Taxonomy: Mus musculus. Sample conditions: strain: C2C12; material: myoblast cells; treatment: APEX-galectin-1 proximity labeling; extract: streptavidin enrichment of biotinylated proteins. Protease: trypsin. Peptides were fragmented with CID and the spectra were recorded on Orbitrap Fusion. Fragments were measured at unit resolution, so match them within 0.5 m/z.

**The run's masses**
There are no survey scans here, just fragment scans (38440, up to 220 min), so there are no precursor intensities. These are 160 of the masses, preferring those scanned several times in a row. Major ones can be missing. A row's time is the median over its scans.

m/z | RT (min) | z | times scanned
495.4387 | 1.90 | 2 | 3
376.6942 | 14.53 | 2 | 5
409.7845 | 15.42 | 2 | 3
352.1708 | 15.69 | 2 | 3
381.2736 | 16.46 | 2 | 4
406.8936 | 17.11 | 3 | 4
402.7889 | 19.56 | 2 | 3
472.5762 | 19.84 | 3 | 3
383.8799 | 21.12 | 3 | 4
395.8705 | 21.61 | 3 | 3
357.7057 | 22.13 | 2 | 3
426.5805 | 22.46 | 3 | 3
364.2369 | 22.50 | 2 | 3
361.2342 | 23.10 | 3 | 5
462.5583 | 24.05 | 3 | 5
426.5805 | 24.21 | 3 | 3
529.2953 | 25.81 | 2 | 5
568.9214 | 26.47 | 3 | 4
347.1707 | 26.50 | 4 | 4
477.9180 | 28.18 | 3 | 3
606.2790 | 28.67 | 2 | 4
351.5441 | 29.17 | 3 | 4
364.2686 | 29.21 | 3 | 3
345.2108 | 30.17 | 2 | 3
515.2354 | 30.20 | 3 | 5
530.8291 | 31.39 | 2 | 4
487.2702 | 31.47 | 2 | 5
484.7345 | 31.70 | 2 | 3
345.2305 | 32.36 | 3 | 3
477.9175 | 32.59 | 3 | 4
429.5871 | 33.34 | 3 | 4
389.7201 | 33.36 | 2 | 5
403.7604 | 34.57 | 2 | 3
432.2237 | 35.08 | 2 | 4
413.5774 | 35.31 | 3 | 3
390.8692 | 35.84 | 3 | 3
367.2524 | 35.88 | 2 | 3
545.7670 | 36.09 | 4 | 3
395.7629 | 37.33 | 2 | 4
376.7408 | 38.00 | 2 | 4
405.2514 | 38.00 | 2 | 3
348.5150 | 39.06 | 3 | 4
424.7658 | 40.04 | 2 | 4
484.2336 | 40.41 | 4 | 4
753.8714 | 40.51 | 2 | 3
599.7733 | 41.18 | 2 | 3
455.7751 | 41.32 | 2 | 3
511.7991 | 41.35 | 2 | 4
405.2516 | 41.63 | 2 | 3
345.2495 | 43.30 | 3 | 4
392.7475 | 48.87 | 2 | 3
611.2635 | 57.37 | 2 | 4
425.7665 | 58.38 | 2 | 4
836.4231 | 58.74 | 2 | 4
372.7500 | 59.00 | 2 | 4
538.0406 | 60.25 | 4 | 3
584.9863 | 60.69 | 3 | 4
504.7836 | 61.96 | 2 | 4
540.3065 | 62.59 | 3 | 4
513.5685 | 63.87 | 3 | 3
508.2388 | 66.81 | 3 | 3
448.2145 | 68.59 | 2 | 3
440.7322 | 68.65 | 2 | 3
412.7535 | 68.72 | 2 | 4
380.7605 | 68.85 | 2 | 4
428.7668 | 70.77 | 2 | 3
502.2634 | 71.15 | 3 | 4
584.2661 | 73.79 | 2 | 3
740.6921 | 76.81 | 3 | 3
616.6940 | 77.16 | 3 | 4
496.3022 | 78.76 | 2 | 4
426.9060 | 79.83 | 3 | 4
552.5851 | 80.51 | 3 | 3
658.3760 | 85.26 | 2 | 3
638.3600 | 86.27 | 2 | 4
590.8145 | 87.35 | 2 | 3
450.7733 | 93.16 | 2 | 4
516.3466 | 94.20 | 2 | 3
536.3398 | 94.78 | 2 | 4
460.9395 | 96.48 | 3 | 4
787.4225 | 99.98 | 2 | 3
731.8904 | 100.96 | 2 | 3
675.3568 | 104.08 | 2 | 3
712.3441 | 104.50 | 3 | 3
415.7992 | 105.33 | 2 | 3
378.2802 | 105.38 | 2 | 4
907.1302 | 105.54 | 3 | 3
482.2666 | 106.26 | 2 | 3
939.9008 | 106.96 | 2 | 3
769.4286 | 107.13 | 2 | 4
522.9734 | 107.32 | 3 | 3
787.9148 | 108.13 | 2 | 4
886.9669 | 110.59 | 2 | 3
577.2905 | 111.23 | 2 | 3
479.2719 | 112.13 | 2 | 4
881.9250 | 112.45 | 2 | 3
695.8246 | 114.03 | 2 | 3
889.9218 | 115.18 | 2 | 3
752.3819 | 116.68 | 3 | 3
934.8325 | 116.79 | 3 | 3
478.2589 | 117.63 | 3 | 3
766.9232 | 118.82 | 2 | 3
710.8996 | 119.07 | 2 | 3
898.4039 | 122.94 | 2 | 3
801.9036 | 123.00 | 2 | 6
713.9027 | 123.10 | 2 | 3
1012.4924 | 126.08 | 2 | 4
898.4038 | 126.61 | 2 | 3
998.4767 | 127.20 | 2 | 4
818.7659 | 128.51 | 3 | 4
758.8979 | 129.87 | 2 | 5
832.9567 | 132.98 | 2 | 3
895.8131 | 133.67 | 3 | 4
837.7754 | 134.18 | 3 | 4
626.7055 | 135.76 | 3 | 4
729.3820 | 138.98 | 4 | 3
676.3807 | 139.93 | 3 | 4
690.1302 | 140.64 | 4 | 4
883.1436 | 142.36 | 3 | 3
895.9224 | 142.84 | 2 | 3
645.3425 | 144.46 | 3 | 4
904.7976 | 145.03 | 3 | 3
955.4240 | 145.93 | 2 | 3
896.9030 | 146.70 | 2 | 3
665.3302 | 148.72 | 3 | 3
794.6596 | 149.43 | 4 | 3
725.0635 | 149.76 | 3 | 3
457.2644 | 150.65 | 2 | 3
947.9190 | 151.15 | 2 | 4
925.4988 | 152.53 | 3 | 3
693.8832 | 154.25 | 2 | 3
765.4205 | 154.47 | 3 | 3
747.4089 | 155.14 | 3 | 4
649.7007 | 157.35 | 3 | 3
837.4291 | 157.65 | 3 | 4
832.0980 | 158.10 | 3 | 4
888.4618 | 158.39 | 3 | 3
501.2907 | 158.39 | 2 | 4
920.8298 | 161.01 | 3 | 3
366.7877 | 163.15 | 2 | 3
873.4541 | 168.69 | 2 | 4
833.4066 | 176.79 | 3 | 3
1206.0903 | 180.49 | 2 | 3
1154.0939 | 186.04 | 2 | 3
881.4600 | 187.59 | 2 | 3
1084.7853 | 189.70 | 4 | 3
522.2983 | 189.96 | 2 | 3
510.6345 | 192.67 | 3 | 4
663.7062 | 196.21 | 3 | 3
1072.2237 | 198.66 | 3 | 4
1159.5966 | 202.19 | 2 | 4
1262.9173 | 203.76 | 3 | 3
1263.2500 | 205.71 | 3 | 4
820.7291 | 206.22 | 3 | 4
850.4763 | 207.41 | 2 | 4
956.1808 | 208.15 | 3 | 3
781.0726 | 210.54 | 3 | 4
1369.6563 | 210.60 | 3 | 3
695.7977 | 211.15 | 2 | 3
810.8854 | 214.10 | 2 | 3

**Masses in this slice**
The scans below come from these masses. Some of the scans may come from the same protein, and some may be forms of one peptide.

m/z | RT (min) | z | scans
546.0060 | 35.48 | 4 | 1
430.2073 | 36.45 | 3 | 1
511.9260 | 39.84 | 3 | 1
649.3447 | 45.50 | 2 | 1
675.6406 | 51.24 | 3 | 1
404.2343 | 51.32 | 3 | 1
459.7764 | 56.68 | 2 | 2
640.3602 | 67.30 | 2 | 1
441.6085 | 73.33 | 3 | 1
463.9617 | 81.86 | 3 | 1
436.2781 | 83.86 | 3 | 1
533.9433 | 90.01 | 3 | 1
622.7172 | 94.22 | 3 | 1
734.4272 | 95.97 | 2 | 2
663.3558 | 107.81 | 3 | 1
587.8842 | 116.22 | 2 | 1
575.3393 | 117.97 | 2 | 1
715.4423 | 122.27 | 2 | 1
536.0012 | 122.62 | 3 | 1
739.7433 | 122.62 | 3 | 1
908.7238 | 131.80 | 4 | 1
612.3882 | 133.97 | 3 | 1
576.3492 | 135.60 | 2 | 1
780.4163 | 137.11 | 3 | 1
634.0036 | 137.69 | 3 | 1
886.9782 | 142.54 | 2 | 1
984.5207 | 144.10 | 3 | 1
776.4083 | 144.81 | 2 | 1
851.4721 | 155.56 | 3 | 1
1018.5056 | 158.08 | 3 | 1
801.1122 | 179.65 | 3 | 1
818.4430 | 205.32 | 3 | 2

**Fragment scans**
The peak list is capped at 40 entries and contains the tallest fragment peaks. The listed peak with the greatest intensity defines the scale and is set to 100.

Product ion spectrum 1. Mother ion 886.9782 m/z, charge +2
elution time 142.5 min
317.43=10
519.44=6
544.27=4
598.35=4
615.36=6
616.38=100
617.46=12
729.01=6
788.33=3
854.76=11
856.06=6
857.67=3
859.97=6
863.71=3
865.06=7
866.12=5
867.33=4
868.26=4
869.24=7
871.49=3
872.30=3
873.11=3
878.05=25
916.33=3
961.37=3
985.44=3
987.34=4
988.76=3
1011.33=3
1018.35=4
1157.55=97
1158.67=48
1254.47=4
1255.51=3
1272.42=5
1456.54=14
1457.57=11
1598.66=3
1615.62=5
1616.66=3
Assignment: [+229.1629]-SPSN[+0.9840]GLAQTLNWVR (prob. 98%)
Source protein: Lipase maturation factor 2 (Lmf2, Q8C3X8)
Fragment assignments:
- b(4)+, 616.38
- y(10)+, 1157.55
- y(10)+ 13C, 1158.67
- p-H2O++, 878.05
- y(13)+, 1456.54
- b(4)+ 13C, 617.46
- y(13)+ 13C, 1457.57
- b(1)+, 317.43
- y(13)++, 729.01
- y(11)+, 1272.42
- y(11)-H2O+, 1254.47
- b(4)-H2O+, 598.35
- y(8)+, 987.34
- y(6)+, 788.33
- b(13)+, 1598.66
- b(8)+, 985.44
- y(7)+, 916.33

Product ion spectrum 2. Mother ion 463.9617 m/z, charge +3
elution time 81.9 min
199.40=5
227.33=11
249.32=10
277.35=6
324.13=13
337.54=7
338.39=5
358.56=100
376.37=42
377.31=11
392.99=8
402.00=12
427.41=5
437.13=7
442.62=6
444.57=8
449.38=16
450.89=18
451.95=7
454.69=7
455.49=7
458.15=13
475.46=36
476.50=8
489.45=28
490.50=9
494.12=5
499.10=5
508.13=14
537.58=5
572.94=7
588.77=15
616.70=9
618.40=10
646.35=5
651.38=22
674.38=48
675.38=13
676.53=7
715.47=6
Assignment: LSK[+229.1629]DELVK[+229.1629] (prob. 60%) or [+229.1629]-MERRLVK[+229.1629] (prob. 30%)
Different peptides fit this precursor.
Source protein: Collagen alpha-1(VI) chain (Col6a1, Q04857), if the peptide is right
Fragment assignments (top candidate):
- y(1)+, 376.37
- y(2)+, 475.46
- b(6)-H2O++, 449.38
- b(7)++, 508.13
- b(5)++, 402.00
- y(1)+ 13C, 377.31
- b(5)-H2O++, 392.99
- y(2)+ 13C, 476.50
- b(4)++, 337.54

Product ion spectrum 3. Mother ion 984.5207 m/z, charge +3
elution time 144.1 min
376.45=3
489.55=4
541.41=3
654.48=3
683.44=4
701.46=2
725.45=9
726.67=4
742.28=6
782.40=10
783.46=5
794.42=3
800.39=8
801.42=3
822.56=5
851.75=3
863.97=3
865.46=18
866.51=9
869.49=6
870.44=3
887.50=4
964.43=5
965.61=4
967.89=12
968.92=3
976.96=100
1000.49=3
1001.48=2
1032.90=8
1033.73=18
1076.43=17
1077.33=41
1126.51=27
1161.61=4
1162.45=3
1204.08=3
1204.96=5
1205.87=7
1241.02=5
Assignment: TWALASAVSIPEQDNIAC[+57.0215]TTPHVLK[+229.1629] (prob. 99%)
Source protein: Immunoglobulin superfamily containing leucine-rich repeat protein (Islr, Q6GU68)
Fragment assignments:
- y(15)++, 976.96
- y(18)++, 1126.51
- y(22)+++, 865.46
- y(17)++, 1076.43
- y(15)-H2O++ or y(15)-NH3++, 967.89
- b(8)-H2O+, 782.40
- y(4)+, 725.45
- b(8)+, 800.39
- y(16)++, 1032.90
- b(9)-H2O+, 869.49
- y(5)+, 822.56
- b(18)++, 964.43
- b(8)-H2O+ 13C, 783.46
- y(2)+, 489.55
- y(19)++, 1161.61
- b(9)+, 887.50
- b(10)+, 1000.49
- b(9)-H2O+ 13C, 870.44
- b(8)+ 13C, 801.42
- y(1)+, 376.45
- b(7)+, 701.46
- b(10)+ 13C, 1001.48

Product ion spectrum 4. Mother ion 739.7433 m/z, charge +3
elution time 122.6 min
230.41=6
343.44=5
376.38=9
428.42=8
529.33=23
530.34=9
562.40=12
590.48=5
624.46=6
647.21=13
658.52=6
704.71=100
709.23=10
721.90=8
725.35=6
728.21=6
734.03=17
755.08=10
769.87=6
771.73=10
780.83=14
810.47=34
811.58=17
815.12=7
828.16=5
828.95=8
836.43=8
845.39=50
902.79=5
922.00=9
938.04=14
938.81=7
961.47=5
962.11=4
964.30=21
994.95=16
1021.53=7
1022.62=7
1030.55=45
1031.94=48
Assignment: [+229.1629]-IADEK[+229.1629]YNDTFWK[+229.1629] (prob. 99%)
Source protein: Endoplasmin (Hsp90b1, P08113)
Fragment assignments:
- b(8)++, 704.71
- y(9)++, 845.39
- y(4)+, 810.47
- b(3)+, 529.33
- p-H2O+++, 734.03
- y(4)+ 13C, 811.58
- y(11)++, 938.04
- y(8)++, 780.83
- b(7)++, 647.21
- y(2)+, 562.40
- b(9)++, 755.08
- y(1)+, 376.38
- b(3)+ 13C, 530.34
- y(9)-NH3++ or y(9)-H2O++, 836.43
- y(6)-NH3+, 1022.62
- y(6)-H2O+, 1021.53
- b(4)+, 658.52
- b(1)+, 343.44

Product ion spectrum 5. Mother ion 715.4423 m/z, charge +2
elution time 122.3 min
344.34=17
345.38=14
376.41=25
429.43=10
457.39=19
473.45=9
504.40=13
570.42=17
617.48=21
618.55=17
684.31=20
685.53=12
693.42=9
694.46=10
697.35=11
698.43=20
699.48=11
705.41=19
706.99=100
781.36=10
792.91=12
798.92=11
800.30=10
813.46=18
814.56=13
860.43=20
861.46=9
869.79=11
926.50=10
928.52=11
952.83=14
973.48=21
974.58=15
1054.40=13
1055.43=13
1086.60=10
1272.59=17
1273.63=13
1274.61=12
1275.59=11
Assignment: [+229.1629]-LVQDQLQK[+229.1629] (prob. 45%) or [+229.1629]-NILDQQLK[+229.1629] (prob. 20%)
Different peptides fit this precursor.
Fragment assignments (top candidate):
- y(1)+, 376.41
- y(3)+, 617.48
- y(5)+, 860.43
- b(5)+, 813.46
- b(3)+, 570.42
- y(2)+, 504.40
- b(6)+, 926.50
- y(5)+ 13C, 861.46

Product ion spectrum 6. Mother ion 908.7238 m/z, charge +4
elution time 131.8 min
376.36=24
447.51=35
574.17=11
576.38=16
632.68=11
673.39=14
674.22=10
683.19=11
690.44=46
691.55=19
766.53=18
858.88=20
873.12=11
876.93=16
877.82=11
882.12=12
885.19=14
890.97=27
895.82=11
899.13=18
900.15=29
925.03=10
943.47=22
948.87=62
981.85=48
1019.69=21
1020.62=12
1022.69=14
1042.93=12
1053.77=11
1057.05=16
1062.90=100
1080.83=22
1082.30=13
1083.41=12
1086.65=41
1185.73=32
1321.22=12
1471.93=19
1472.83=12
Assignment: YLIVVTDGHPLEGYK[+229.1629]EPC[+57.0215]GGLEDAVNEAK[+229.1629] (prob. 90%)
Source protein: Collagen alpha-1(VI) chain (Col6a1, Q04857)
Fragment assignments:
- b(27)+++, 1062.90
- b(24)+++, 948.87
- b(25)+++ or y(23)+++, 981.85
- y(4)+, 690.44
- b(28)+++ or y(8)-H2O+, 1086.65
- y(2)+, 447.51
- y(1)+, 376.36
- b(26)+++, 1019.69
- y(4)+ 13C, 691.55
- b(25)++, 1471.93
- y(3)+, 576.38
- b(16)++, 1022.69
- y(4)-NH3+, 673.39

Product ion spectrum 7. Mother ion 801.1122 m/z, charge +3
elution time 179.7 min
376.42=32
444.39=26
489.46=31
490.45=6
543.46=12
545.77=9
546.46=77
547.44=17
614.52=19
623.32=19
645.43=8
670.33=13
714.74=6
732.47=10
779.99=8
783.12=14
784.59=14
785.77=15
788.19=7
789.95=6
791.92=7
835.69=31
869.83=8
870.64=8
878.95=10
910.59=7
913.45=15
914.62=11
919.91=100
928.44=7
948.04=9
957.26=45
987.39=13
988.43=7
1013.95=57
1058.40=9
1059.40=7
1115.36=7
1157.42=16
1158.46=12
Assignment: DTTPLSVLC[+57.0215]GADIQVVSVGIK[+229.1629] (prob. 99%)
Source protein: Collagen alpha-1(VI) chain (Col6a1, Q04857)
Fragment assignments:
- y(3)+, 546.46
- b(20)++, 1013.95
- b(19)++, 957.26
- y(1)+, 376.42
- y(2)+, 489.46
- b(16)++, 835.69
- y(3)+ 13C, 547.44
- b(15)++, 785.77
- b(9)+, 987.39
- y(5)+, 732.47
- b(17)++, 878.95
- b(19)-H2O++, 948.04
- y(4)+, 645.43
- b(9)+ 13C, 988.43
- y(13)++, 788.19
- b(11)+, 1115.36
- y(2)+ 13C, 490.45

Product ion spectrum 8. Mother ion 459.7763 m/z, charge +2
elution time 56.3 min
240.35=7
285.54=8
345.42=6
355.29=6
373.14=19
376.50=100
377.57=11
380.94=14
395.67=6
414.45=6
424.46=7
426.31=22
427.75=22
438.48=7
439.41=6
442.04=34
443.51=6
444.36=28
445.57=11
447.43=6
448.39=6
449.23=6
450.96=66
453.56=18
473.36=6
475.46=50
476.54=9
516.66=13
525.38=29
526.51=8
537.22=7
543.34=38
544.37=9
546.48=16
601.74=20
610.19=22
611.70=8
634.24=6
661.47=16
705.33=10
Assignment: ASVDAVK[+229.1629] (prob. 99%)
Source protein: Collagen alpha-1(VI) chain (Col6a1, Q04857)
Fragment assignments:
- y(1)+, 376.50
- p-H2O++, 450.96
- y(2)+, 475.46
- b(6)+, 543.34
- b(6)-H2O+, 525.38
- b(5)+, 444.36
- b(5)-H2O+, 426.31
- b(4)+, 373.14
- y(4)+, 661.47
- y(3)+, 546.48
- y(5)++, 380.94
- y(1)+ 13C, 377.57
- b(6)+ 13C, 544.37
- y(2)+ 13C, 476.54
- b(6)-H2O+ 13C, 526.51
- y(6)++, 424.46
- b(3)-H2O+, 240.35
- b(4)-H2O+, 355.29

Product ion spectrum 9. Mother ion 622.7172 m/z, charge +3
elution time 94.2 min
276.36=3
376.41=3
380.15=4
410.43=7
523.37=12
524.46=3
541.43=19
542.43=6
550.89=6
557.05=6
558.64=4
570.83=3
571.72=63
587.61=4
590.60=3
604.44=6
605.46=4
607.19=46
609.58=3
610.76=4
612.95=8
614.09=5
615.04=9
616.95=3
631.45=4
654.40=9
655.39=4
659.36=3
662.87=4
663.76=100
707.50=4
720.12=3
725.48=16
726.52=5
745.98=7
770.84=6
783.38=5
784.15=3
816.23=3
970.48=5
Assignment: VVQTLLAPRPLQSSK[+229.1629] (prob. 99%)
Source protein: Lipase maturation factor 2 (Lmf2, Q8C3X8)
Fragment assignments:
- y(10)++, 663.76
- y(8)++, 571.72
- y(9)++, 607.19
- b(5)+, 541.43
- b(7)+, 725.48
- b(6)+, 654.40
- b(14)++, 745.98
- b(5)+ 13C, 542.43
- b(7)+ 13C, 726.52
- b(7)-H2O+, 707.50
- b(6)+ 13C, 655.39
- y(11)++, 720.12
- y(1)+, 376.41

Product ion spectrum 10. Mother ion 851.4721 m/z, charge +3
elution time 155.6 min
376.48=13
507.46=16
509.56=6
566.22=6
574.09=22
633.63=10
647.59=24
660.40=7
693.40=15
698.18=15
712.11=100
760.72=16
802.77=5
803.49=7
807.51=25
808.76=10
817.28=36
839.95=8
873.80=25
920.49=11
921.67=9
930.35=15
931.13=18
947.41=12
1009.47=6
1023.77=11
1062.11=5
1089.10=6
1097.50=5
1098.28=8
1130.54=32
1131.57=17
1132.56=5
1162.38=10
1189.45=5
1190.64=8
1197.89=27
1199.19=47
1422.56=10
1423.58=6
Assignment: [+229.1629]-EATEK[+229.1629]EFEPLLNWMK[+229.1629] (prob. 99%)
Source protein: Endoplasmin (Hsp90b1, P08113)
Fragment assignments:
- b(8)++, 712.11
- b(10)++, 817.28
- y(7)+, 1130.54
- y(4)+, 807.51
- b(11)++, 873.80
- b(7)++, 647.59
- b(6)++, 574.09
- y(7)+ 13C, 1131.57
- b(9)++, 760.72
- y(2)+, 507.46
- y(3)+, 693.40
- b(12)++, 930.35
- y(1)+, 376.48
- y(11)++, 947.41
- b(13)++, 1023.77
- y(5)+, 920.49
- b(8)+, 1422.56
- b(4)+, 660.40
- y(7)++, 566.22
- b(8)+ 13C, 1423.58
- b(5)++, 509.56
- y(14)++, 1097.50
- y(13)++, 1062.11

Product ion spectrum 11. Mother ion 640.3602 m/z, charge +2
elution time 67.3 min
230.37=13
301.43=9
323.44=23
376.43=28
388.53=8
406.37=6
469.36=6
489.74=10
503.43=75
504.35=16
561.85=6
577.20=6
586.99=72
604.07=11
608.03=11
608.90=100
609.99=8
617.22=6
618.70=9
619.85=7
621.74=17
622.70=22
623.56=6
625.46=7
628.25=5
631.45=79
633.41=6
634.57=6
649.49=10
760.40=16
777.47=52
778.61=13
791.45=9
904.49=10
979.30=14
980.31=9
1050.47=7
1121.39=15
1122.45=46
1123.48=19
Assignment: [+229.1629]-ASDQC[+57.0215]LK[+229.1629] (prob. 98%)
Source protein: GDNF family receptor alpha-1 (Gfra1, P97785)
Fragment assignments:
- b(3)+, 503.43
- y(4)+, 777.47
- y(1)+, 376.43
- b(3)+ 13C, 504.35
- y(4)+ 13C, 778.61
- y(3)+, 649.49
- b(6)+, 904.49
- b(5)+, 791.45
- b(1)+, 301.43
- b(2)+, 388.53

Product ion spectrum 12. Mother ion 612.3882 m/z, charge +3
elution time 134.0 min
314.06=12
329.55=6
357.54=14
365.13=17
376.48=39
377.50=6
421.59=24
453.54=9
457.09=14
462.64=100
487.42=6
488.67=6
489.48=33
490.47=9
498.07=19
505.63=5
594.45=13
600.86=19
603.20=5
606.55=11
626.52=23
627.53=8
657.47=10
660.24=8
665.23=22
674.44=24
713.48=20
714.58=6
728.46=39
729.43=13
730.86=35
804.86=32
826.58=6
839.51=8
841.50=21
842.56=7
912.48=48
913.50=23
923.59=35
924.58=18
Assignment: [+229.1629]-SVAIGALAPLSHLK[+229.1629] (prob. 99%)
Source protein: Immunoglobulin superfamily containing leucine-rich repeat protein (Islr, Q6GU68)
Fragment assignments:
- y(6)++, 462.64
- b(8)+, 912.48
- b(6)+, 728.46
- y(1)+, 376.48
- b(13)++, 730.86
- y(6)+, 923.59
- y(2)+, 489.48
- b(7)++, 421.59
- b(8)+ 13C, 913.50
- y(3)+, 626.52
- b(7)+, 841.50
- y(4)+, 713.48
- y(7)++, 498.07
- y(6)+ 13C, 924.58
- y(4)++, 357.54
- b(8)++, 457.09
- b(6)+ 13C, 729.43
- y(3)++, 314.06
- p-H2O+++, 606.55
- b(5)+, 657.47
- y(2)+ 13C, 490.47
- y(3)+ 13C, 627.53
- b(7)+ 13C, 842.56
- y(4)+ 13C, 714.58
- b(3)+, 487.42
- y(1)+ 13C, 377.50
- y(5)+, 826.58
- b(9)++, 505.63

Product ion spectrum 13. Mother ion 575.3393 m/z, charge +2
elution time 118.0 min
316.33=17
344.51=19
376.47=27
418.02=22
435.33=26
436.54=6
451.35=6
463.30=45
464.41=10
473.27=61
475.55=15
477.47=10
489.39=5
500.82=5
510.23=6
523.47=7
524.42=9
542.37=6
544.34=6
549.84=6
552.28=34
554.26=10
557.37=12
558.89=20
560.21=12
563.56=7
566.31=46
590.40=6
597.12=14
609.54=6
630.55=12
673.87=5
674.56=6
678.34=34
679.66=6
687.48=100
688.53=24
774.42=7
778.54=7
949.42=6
Assignment: SIDFPLTK[+229.1629] (prob. 99%)
Source protein: CAAX prenyl protease 1 homolog (Zmpste24, Q80W54)
Fragment assignments:
- y(4)+, 687.48
- p-H2O++, 566.31
- b(4)+, 463.30
- y(1)+, 376.47
- a(4)+, 435.33
- y(4)+ 13C, 688.53
- y(5)++, 418.02
- y(4)++, 344.51
- b(3)+, 316.33
- y(6)++, 475.55
- b(5)+, 560.21
- y(2)+, 477.47
- b(4)+ 13C, 464.41
- b(7)+, 774.42
- y(3)+, 590.40
- b(5)-H2O+, 542.37

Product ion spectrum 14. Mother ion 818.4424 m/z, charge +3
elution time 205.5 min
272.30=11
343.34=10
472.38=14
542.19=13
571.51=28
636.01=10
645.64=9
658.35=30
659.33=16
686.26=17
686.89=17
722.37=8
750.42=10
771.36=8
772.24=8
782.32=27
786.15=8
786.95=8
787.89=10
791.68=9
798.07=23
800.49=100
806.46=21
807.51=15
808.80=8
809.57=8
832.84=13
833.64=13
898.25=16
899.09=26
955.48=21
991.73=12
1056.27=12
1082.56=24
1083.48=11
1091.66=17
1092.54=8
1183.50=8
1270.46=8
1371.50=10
Assignment: [+229.1629]-GLWQQLWETPTLLWEAPR (prob. 99%)
Source protein: Lipase maturation factor 2 (Lmf2, Q8C3X8)
Fragment assignments:
- y(5)+, 658.35
- b(7)++, 571.51
- y(9)+, 1082.56
- y(13)++, 806.46
- b(6)+, 955.48
- b(16)++, 1091.66
- b(9)++ or a(4)+, 686.26
- y(5)+ 13C, 659.33
- y(4)+, 472.38
- y(9)++, 542.19
- b(14)++, 991.73
- b(15)++, 1056.27
- y(9)+ 13C, 1083.48
- y(2)+, 272.30
- b(9)+, 1371.50
- y(3)+, 343.34
- b(8)++, 636.01
- y(6)+, 771.36
- y(10)+, 1183.50
- b(8)+, 1270.46

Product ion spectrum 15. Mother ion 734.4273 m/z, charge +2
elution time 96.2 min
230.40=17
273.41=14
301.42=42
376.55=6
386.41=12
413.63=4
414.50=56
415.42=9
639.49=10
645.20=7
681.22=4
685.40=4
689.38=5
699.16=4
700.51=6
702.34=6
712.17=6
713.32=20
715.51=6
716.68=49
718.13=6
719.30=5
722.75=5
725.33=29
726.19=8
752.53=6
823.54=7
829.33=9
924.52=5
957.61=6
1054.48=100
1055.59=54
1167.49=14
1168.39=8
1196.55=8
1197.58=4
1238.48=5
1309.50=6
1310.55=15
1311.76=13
Assignment: [+229.1629]-ALPGALATSGQPR (prob. 99%)
Source protein: Immunoglobulin superfamily containing leucine-rich repeat protein (Islr, Q6GU68)
Fragment assignments:
- y(11)+, 1054.48
- b(2)+, 414.50
- y(11)+ 13C, 1055.59
- y(7)+, 716.68
- b(1)+, 301.42
- p-H2O++, 725.33
- a(1)+, 273.41
- y(12)+, 1167.49
- a(2)+, 386.41
- b(5)+, 639.49
- y(8)+, 829.33
- b(11)+, 1196.55
- y(12)+ 13C, 1168.39
- b(7)+, 823.54
- y(6)+, 645.20
- b(6)+, 752.53
- y(10)+, 957.61
- b(8)+, 924.52
- b(11)+ 13C, 1197.58

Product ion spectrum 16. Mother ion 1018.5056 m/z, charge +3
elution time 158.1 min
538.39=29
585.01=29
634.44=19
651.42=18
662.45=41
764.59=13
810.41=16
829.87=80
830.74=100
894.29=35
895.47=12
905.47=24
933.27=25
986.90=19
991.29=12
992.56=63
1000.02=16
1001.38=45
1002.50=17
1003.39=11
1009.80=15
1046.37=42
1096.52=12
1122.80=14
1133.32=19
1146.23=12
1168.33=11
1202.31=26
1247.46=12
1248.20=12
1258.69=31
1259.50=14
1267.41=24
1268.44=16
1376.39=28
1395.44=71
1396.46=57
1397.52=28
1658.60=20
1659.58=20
Assignment: [+229.1629]-GC[+57.0215]YTVDNEVQPSGPEDNVVIIYLSR (prob. 90%)
Source protein: Immunoglobulin superfamily containing leucine-rich repeat protein (Islr, Q6GU68)
Fragment assignments:
- y(15)++, 829.87
- b(10)+, 1395.44
- b(10)+ 13C, 1396.46
- b(17)++, 1046.37
- y(16)++, 894.29
- b(21)++, 1258.69
- b(20)++, 1202.31
- b(9)+, 1267.41
- y(15)+, 1658.60
- y(15)+ 13C, 1659.58
- y(5)+, 651.42
- b(9)+ 13C, 1268.44
- y(20)++, 1122.80
- b(8)+, 1168.33

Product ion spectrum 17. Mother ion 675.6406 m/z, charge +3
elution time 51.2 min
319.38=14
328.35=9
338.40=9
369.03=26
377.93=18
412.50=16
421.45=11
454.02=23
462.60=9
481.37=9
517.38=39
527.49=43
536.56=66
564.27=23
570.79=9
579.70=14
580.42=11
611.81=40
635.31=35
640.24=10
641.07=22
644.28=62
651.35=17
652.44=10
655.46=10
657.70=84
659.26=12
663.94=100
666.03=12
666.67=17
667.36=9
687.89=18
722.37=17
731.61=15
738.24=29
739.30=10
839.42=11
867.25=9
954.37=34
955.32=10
Assignment: [+229.1629]-GGHSSVSTESESSSFHSS (prob. 99%)
Source protein: C-X-C chemokine receptor type 4 (Cxcr4, P70658)
Fragment assignments:
- b(9)++, 536.56
- b(11)++, 644.28
- b(9)-H2O++, 527.49
- b(16)+++, 611.81
- b(11)-H2O++, 635.31
- y(9)+, 954.37
- y(7)+, 738.24
- y(5)+, 564.27
- b(12)++, 687.89
- b(6)++, 377.93
- b(13)-H2O++, 722.37
- y(6)+, 651.35
- b(13)++, 731.61
- b(10)++, 579.70
- b(7)++, 421.45
- b(15)-H2O++, 839.42
- y(7)+ 13C, 739.30
- b(5)+, 655.46
- y(9)+ 13C, 955.32
- b(5)++, 328.35
- b(10)-H2O++, 570.79
- b(3)+, 481.37
- y(8)+, 867.25

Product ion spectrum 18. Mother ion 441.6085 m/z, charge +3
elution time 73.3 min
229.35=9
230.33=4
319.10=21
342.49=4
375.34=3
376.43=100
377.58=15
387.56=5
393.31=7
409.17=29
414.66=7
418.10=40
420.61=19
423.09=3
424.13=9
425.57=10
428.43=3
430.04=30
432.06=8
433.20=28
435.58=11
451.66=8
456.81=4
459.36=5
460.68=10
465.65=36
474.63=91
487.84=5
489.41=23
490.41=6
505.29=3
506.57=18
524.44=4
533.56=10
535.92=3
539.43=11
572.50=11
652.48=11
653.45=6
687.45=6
Assignment: K[+229.1629]TLDM[+15.9949]IK[+229.1629] (prob. 55%)
Source protein: Endoplasmin (Hsp90b1, P08113), if the peptide is right
Fragment assignments:
- y(1)+ or y(4)++, 376.43
- b(6)++, 474.63
- b(5)++, 418.10
- y(5)++, 433.20
- y(2)+, 489.41
- b(3)+, 572.50
- b(4)+, 687.45
- y(2)+ 13C, 490.41
- b(2)+, 459.36

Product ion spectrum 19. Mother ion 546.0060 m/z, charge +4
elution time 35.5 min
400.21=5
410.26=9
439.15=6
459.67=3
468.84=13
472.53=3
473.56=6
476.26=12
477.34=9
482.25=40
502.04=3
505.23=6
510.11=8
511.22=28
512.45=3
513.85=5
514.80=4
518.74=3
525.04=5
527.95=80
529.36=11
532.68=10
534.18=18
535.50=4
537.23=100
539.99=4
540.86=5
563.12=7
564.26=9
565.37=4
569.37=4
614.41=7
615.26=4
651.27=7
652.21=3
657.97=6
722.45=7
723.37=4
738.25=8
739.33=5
Compared with scan 17, the neutral mass is about 156.09 Da heavier. The peaks in common include that scan's y(5)+, y(6)+ and y(7)+.
Assignment: [+229.1629]-RGGHSSVSTESESSSFHSS (prob. 90%)
Source protein: C-X-C chemokine receptor type 4 (Cxcr4, P70658)
Fragment assignments:
- b(12)+++ or b(3)-H2O+, 482.25
- b(13)+++, 511.22
- y(9)-H2O++, 468.84
- b(10)+++, 410.26
- y(5)+, 564.26
- y(7)+, 738.25
- y(6)+, 651.27
- y(5)+ 13C, 565.37
- y(6)+ 13C, 652.21

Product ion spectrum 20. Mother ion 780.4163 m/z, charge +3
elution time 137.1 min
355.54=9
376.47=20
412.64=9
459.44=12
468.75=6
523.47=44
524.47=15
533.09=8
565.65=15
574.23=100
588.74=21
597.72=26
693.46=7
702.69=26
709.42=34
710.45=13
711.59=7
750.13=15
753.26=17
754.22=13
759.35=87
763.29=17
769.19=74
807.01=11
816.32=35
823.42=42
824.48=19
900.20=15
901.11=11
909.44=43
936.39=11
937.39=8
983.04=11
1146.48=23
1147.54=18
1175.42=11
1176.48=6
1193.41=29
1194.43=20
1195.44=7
Assignment: EATEK[+229.1629]EFEPLLNWM[+15.9949]K[+229.1629] (prob. 99%)
Source protein: Endoplasmin (Hsp90b1, P08113)
Fragment assignments:
- y(7)++, 574.23
- b(11)++, 759.35
- y(2)+, 523.47
- b(13)++, 909.44
- y(4)+, 823.42
- b(12)++, 816.32
- y(3)+, 709.42
- b(8)+, 1193.41
- b(8)++, 597.72
- b(10)++, 702.69
- y(7)+, 1146.48
- b(8)+ 13C, 1194.43
- y(1)+, 376.47
- y(4)+ 13C, 824.48
- y(7)+ 13C, 1147.54
- b(13)-H2O++, 900.20
- b(11)-H2O++, 750.13
- y(2)+ 13C, 524.47
- y(3)+ 13C, 710.45
- b(6)++, 459.44
- b(12)-H2O++, 807.01
- y(5)+, 936.39
- y(3)++, 355.54
- y(5)+ 13C, 937.39
- b(7)++, 533.09
- b(10)-H2O++, 693.46
- y(5)++, 468.75

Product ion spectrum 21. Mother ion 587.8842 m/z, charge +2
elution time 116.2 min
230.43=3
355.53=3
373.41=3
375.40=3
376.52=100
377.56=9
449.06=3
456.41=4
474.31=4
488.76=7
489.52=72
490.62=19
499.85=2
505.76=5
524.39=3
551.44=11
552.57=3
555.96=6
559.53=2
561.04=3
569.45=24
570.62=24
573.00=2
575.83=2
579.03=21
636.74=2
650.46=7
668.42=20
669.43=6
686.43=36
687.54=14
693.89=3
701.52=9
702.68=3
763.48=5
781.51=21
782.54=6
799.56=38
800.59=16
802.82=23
Assignment: GTTITLVLK[+229.1629] (prob. 99%)
Source protein: Endoplasmin (Hsp90b1, P08113)
Fragment assignments:
- y(1)+, 376.52
- y(2)+, 489.52
- b(8)+, 799.56
- b(7)+, 686.43
- b(6)-H2O+, 569.45
- p-H2O++, 579.03
- b(8)-H2O+, 781.51
- b(7)-H2O+, 668.42
- y(2)+ 13C, 490.62
- b(8)+ 13C, 800.59
- b(7)+ 13C, 687.54
- y(4)+, 701.52
- y(1)+ 13C, 377.56
- b(8)-H2O+ 13C, 782.54
- b(7)-H2O+ 13C, 669.43
- b(5)+, 474.31
- b(5)-H2O+, 456.41
- b(4)+, 373.41
- y(4)+ 13C, 702.68

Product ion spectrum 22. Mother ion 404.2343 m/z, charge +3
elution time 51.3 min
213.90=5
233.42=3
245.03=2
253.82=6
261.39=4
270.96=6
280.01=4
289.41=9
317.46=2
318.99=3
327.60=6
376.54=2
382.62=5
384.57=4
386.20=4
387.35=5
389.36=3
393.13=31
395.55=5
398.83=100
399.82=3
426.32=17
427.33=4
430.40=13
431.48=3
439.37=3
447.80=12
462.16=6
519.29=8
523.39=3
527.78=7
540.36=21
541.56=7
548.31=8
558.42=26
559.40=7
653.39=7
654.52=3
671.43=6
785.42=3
Assignment: [+229.1629]-SLQLNHNR (prob. 99%)
Source protein: Immunoglobulin superfamily containing leucine-rich repeat protein (Islr, Q6GU68)
Fragment assignments:
- b(5)++, 393.13
- b(3)+, 558.42
- y(4)+, 540.36
- y(3)+, 426.32
- b(2)+, 430.40
- y(7)++, 447.80
- y(2)+ or a(1)+, 289.41
- b(3)+ 13C, 559.40
- y(5)+, 653.39
- b(4)+, 671.43
- y(3)+ 13C, 427.33
- b(2)+ 13C, 431.48

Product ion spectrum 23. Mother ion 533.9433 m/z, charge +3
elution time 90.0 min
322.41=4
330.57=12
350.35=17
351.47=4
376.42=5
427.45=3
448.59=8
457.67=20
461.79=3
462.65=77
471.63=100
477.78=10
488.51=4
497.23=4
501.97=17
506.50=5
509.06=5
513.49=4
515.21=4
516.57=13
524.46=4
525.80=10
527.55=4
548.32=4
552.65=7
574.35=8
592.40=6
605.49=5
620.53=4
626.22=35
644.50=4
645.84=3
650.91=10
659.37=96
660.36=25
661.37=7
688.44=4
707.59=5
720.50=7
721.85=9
Assignment: YWFSK[+229.1629]PGDQSR (prob. 90%)
Source protein: Lipase maturation factor 2 (Lmf2, Q8C3X8)
Fragment assignments:
- b(5)++, 471.63
- y(6)+, 659.37
- b(5)-H2O++ or b(5)-NH3++, 462.65
- y(9)++, 626.22
- y(6)+ 13C, 660.36
- b(2)+, 350.35
- y(6)++, 330.57
- b(2)+ 13C, 351.47
- b(3)+, 497.23
- b(7)++, 548.32

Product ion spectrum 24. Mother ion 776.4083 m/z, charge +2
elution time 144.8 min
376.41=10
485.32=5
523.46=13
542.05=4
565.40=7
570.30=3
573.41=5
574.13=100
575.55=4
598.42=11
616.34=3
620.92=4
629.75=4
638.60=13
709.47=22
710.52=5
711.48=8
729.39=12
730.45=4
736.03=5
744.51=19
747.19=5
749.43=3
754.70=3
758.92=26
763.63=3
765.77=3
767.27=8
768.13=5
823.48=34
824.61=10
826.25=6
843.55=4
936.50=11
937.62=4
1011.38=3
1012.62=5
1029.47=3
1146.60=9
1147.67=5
Relative to scan 20, the neutral mass is about 787.43 Da lighter. Recurring here: that scan's y(1)+, y(2)+, y(3)+, y(4)+, y(5)+, y(7)+ and y(7)++.
Assignment: EFEPLLNWM[+15.9949]K[+229.1629] (prob. 99%)
Source protein: Endoplasmin (Hsp90b1, P08113)
Fragment assignments:
- y(7)++, 574.13
- y(4)+, 823.48
- y(3)+, 709.47
- y(2)+, 523.46
- y(8)++, 638.60
- b(6)+, 729.39
- y(5)+, 936.50
- b(5)-H2O+, 598.42
- y(1)+, 376.41
- y(4)+ 13C, 824.61
- y(7)+, 1146.60
- b(6)-H2O+, 711.48
- y(3)+ 13C, 710.52
- y(7)+ 13C, 1147.67
- b(4)-H2O+, 485.32
- b(8)-NH3+, 1012.62
- b(7)+, 843.55
- b(6)+ 13C, 730.45
- y(5)+ 13C, 937.62
- b(8)+, 1029.47
- b(5)+, 616.34
- b(8)-H2O+, 1011.38

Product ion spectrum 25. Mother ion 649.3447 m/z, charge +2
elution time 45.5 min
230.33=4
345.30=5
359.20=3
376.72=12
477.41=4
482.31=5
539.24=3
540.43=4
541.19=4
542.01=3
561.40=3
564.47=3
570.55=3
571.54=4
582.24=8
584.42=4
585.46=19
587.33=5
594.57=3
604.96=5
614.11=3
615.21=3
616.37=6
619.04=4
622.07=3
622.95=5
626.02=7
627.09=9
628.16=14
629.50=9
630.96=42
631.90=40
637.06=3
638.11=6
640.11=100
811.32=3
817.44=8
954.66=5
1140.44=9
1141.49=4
Assignment: [+229.1629]-EQSC[+57.0215]STK[+229.1629] (prob. 95%)
Source protein: GDNF family receptor alpha-1 (Gfra1, P97785)
Fragment assignments:
- p-H2O++, 640.11
- y(2)+, 477.41
- y(3)+, 564.47
- y(5)+, 811.32

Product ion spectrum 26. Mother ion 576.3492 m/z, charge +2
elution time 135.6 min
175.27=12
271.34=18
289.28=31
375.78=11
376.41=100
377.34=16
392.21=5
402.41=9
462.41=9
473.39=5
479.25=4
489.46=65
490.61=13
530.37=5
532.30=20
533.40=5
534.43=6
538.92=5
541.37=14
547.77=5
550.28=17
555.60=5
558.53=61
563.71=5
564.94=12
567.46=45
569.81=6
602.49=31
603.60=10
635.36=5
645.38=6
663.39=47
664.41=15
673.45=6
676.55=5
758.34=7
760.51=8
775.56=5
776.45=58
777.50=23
Assignment: DLYSALIK[+229.1629] (prob. 99%)
Source protein: CAAX prenyl protease 1 homolog (Zmpste24, Q80W54)
Fragment assignments:
- y(1)+, 376.41
- y(2)+, 489.46
- b(7)+, 776.45
- b(6)+, 663.39
- p-H2O++, 567.46
- y(3)+, 602.49
- b(7)+ 13C, 777.50
- b(5)-H2O+, 532.30
- b(5)+, 550.28
- y(1)+ 13C, 377.34
- b(6)+ 13C, 664.41
- y(2)+ 13C, 490.61
- y(3)+ 13C, 603.60
- y(6)++, 462.41
- y(5)+, 760.51
- b(7)-H2O+, 758.34
- y(4)+, 673.45
- b(6)-H2O+, 645.38
- a(6)+, 635.36
- b(3)+, 392.21
- b(5)-H2O+ 13C, 533.40
- b(4)+, 479.25

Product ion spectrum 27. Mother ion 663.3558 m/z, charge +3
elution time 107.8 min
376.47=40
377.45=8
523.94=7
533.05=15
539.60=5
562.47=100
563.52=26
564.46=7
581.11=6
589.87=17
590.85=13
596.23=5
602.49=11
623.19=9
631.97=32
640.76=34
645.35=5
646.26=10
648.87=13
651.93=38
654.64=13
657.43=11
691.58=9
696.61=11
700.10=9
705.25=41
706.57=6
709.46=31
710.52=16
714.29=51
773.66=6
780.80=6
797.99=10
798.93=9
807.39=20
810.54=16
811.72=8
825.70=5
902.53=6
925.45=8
Compared with scan 4, this peptide measures about 229.16 Da lighter. Recurring here: that scan's y(1)+, y(2)+, y(4)+ and y(8)++. Moved by the same mass, divided by the ion's charge: that scan's b(8)++ to 589.87, b(9)++ to 640.76.
Assignment: IADEK[+229.1629]YNDTFWK[+229.1629] (prob. 99%)
Source protein: Endoplasmin (Hsp90b1, P08113)
Fragment assignments:
- y(2)+, 562.47
- b(10)++, 714.29
- y(1)+, 376.47
- b(9)++, 640.76
- y(3)+, 709.46
- y(2)+ 13C, 563.52
- b(11)++, 807.39
- b(8)++, 589.87
- y(4)+, 810.54
- y(3)+ 13C, 710.52
- b(11)-H2O++, 797.99
- y(3)-H2O+, 691.58
- y(5)+, 925.45
- y(4)+ 13C, 811.72
- y(1)+ 13C, 377.45
- y(8)++, 780.80
- b(8)-H2O++, 581.11
- y(10)++, 902.53

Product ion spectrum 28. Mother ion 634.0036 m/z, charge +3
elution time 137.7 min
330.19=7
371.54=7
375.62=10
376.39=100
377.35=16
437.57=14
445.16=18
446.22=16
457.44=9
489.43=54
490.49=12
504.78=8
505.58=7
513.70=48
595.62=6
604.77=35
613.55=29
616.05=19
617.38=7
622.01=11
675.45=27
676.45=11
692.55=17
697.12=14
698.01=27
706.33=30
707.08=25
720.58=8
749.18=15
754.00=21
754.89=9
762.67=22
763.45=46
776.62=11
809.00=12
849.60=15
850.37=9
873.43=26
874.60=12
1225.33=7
Assignment: TTFTFHQFSQWLK[+229.1629] (prob. 60%)
Source protein: Lipase maturation factor 2 (Lmf2, Q8C3X8), if the peptide is right
Fragment assignments:
- y(1)+, 376.39
- y(2)+, 489.43
- b(10)-H2O++ or b(10)-NH3++, 604.77
- b(11)++, 706.33
- b(10)++, 613.55
- y(3)+, 675.45
- b(12)-H2O++, 754.00
- y(1)+ 13C, 377.35
- y(11)++, 849.60
- y(2)+ 13C, 490.49
- y(3)+ 13C, 676.45

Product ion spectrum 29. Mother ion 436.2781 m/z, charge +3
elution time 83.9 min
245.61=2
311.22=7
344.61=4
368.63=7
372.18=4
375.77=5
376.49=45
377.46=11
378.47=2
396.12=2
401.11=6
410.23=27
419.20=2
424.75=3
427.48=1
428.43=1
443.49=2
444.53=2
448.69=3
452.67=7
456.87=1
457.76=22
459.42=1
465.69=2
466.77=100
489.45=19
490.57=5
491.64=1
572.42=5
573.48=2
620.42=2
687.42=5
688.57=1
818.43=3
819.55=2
Assignment: K[+229.1629]TLDMIK[+229.1629] (prob. 65%) or [+229.1629]-KTLDMIK[+229.1629] (prob. 5%)
The peaks do not settle the modification site.
Source protein: Endoplasmin (Hsp90b1, P08113), if the peptide is right
Fragment assignments (top candidate):
- b(6)++, 466.77
- y(1)+, 376.49
- b(5)++, 410.23
- b(6)-NH3++ or b(6)-H2O++, 457.76
- y(2)+, 489.45
- y(1)+ 13C, 377.46
- b(3)+, 572.42
- b(4)+, 687.42
- y(2)+ 13C, 490.57
- b(5)+, 818.43
- y(5)++, 424.75
- b(3)+ 13C, 573.48
- b(5)+ 13C, 819.55
- b(4)+ 13C, 688.57

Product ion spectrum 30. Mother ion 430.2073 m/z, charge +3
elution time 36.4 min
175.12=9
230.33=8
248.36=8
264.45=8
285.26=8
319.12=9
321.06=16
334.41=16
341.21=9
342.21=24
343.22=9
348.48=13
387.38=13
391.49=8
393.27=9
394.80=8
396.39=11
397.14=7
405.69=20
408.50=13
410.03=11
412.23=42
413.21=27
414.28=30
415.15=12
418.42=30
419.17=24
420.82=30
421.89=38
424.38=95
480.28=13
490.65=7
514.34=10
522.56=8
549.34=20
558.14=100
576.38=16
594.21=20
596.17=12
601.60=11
Assignment: SSAQHALNSMSR (prob. 99%)
Source protein: C-X-C chemokine receptor type 4 (Cxcr4, P70658)
Fragment assignments:
- y(10)++ or b(11)++, 558.14
- p-H2O+++, 424.38
- y(5)+, 594.21
- y(4)+, 480.28
- b(7)++ or y(9)+++, 348.48
- y(11)++, 601.60
- b(10)++, 514.34
- y(1)+ or b(2)+, 175.12
- y(3)+, 393.27
- y(9)++, 522.56

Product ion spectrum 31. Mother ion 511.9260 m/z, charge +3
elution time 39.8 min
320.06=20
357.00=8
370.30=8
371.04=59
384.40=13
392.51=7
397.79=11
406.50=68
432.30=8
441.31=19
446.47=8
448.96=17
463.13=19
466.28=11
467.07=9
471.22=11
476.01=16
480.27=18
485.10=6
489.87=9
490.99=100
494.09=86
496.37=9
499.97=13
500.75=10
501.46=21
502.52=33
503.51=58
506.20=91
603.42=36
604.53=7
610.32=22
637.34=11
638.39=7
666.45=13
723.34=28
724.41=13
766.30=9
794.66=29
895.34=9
Assignment: [+229.1629]-SSAQHALNSM[+15.9949]SR (prob. 90%)
Source protein: C-X-C chemokine receptor type 4 (Cxcr4, P70658)
Fragment assignments:
- p-H2O+++, 506.20
- b(6)++, 406.50
- b(5)++, 371.04
- b(4)+, 603.42
- y(6)+, 723.34
- y(5)+, 610.32
- b(7)++, 463.13
- y(6)+ 13C, 724.41
- y(8)++, 466.28
- y(4)+, 496.37
- b(4)+ 13C, 604.53

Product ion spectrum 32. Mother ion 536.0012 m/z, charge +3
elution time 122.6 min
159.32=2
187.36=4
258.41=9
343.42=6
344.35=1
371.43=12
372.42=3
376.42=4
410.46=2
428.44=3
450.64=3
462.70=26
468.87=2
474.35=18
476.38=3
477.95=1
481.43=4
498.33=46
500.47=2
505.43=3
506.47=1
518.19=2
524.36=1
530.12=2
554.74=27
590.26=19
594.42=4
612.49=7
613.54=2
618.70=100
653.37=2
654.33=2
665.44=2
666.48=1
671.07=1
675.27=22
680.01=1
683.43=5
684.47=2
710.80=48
Against scan 12, this peptide measures about 229.16 Da lighter. Recurring here: scan 12's y(1)+ and y(6)++. Moved by the same mass: that scan's b(3)+ to 258.41, b(5)+ to 428.44, b(7)+ to 612.49, b(8)+ to 683.43.
Assignment: SVAIGALAPLSHLK[+229.1629] (prob. 99%)
Source protein: Immunoglobulin superfamily containing leucine-rich repeat protein (Islr, Q6GU68)
Fragment assignments:
- y(10)++, 618.70
- y(12)++, 710.80
- y(8)++, 554.74
- y(6)++, 462.70
- y(11)++, 675.27
- y(9)++, 590.26
- y(12)+++, 474.35
- b(4)+, 371.43
- b(3)+, 258.41
- b(7)+, 612.49
- a(4)+, 343.42
- b(8)+, 683.43
- b(2)+, 187.36
- y(1)+, 376.42
- b(6)-H2O+, 481.43
- b(5)+, 428.44
- b(4)+ 13C, 372.42
- a(2)+, 159.32
- b(7)+ 13C, 613.54
- b(5)-H2O+, 410.46
- b(8)+ 13C, 684.47

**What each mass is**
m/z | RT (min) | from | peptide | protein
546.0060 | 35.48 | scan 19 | [+229.1629]-RGGHSSVSTESESSSFHSS | Cxcr4
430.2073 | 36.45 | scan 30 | SSAQHALNSMSR | Cxcr4
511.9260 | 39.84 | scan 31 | [+229.1629]-SSAQHALNSM[+15.9949]SR | Cxcr4
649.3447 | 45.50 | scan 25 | [+229.1629]-EQSC[+57.0215]STK[+229.1629] | Gfra1
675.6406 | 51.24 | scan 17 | [+229.1629]-GGHSSVSTESESSSFHSS | Cxcr4
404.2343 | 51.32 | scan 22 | [+229.1629]-SLQLNHNR | Islr
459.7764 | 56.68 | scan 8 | ASVDAVK[+229.1629] | Col6a1
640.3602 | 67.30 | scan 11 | [+229.1629]-ASDQC[+57.0215]LK[+229.1629] | Gfra1
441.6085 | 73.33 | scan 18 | K[+229.1629]TLDM[+15.9949]IK[+229.1629] (uncertain) | Hsp90b1, if the peptide is right
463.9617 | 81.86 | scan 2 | LSK[+229.1629]DELVK[+229.1629] (uncertain) | Col6a1, if the peptide is right
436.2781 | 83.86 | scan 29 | K[+229.1629]TLDMIK[+229.1629] (uncertain) | Hsp90b1, if the peptide is right
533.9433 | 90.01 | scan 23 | YWFSK[+229.1629]PGDQSR | Lmf2
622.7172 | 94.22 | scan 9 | VVQTLLAPRPLQSSK[+229.1629] | Lmf2
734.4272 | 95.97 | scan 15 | [+229.1629]-ALPGALATSGQPR | Islr
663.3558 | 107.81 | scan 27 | IADEK[+229.1629]YNDTFWK[+229.1629] | Hsp90b1
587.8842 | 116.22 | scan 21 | GTTITLVLK[+229.1629] | Hsp90b1
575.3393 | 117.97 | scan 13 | SIDFPLTK[+229.1629] | Zmpste24
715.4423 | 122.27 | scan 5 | [+229.1629]-LVQDQLQK[+229.1629] (only a guess) | -
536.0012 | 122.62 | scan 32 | SVAIGALAPLSHLK[+229.1629] | Islr
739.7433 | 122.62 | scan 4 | [+229.1629]-IADEK[+229.1629]YNDTFWK[+229.1629] | Hsp90b1
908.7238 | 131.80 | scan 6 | YLIVVTDGHPLEGYK[+229.1629]EPC[+57.0215]GGLEDAVNEAK[+229.1629] | Col6a1
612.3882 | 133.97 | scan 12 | [+229.1629]-SVAIGALAPLSHLK[+229.1629] | Islr
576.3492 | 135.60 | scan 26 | DLYSALIK[+229.1629] | Zmpste24
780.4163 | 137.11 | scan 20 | EATEK[+229.1629]EFEPLLNWM[+15.9949]K[+229.1629] | Hsp90b1
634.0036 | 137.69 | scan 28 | TTFTFHQFSQWLK[+229.1629] (uncertain) | Lmf2, if the peptide is right
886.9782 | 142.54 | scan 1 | [+229.1629]-SPSN[+0.9840]GLAQTLNWVR | Lmf2
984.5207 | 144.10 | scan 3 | TWALASAVSIPEQDNIAC[+57.0215]TTPHVLK[+229.1629] | Islr
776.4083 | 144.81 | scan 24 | EFEPLLNWM[+15.9949]K[+229.1629] | Hsp90b1
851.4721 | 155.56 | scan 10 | [+229.1629]-EATEK[+229.1629]EFEPLLNWMK[+229.1629] | Hsp90b1
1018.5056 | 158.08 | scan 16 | [+229.1629]-GC[+57.0215]YTVDNEVQPSGPEDNVVIIYLSR | Islr
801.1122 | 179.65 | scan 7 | DTTPLSVLC[+57.0215]GADIQVVSVGIK[+229.1629] | Col6a1
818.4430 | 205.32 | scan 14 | [+229.1629]-GLWQQLWETPTLLWEAPR | Lmf2

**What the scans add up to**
- Scans 1, 9, 14 and 23: 4 peptides of Lipase maturation factor 2 (Lmf2, Q8C3X8). These scans cover residues 52-69, 563-573, 613-626 and 650-664 of its 702 residues. Scan 28 may belong here too.
- Scans 3, 12, 15, 16, 22 and 32: 5 peptides of Immunoglobulin superfamily containing leucine-rich repeat protein (Islr, Q6GU68). These scans cover residues 88-101, 150-157, 193-217, 291-303 and 368-392 of its 428 residues.
- Scans 4, 10, 20, 21, 24 and 27: 4 peptides of Endoplasmin (Hsp90b1, P08113). These scans cover residues 244-252, 475-486 and 609-623 of its 802 residues. Scans 18 and 29 may belong here too.
- Scans 6, 7 and 8: 3 peptides of Collagen alpha-1(VI) chain (Col6a1, Q04857). These scans cover residues 114-120, 151-179 and 736-756 of its 1025 residues. Scan 2 may belong here too.
- Scans 11 and 25: 2 peptides of GDNF family receptor alpha-1 (Gfra1, P97785). These scans cover residues 32-45 of its 468 residues.
- Scans 13 and 26: 2 peptides of CAAX prenyl protease 1 homolog (Zmpste24, Q80W54). These scans cover residues 244-251 and 430-437 of its 475 residues.
- Scans 17, 19, 30 and 31: 3 peptides of C-X-C chemokine receptor type 4 (Cxcr4, P70658). These scans cover residues 318-329 and 341-359 of its 359 residues.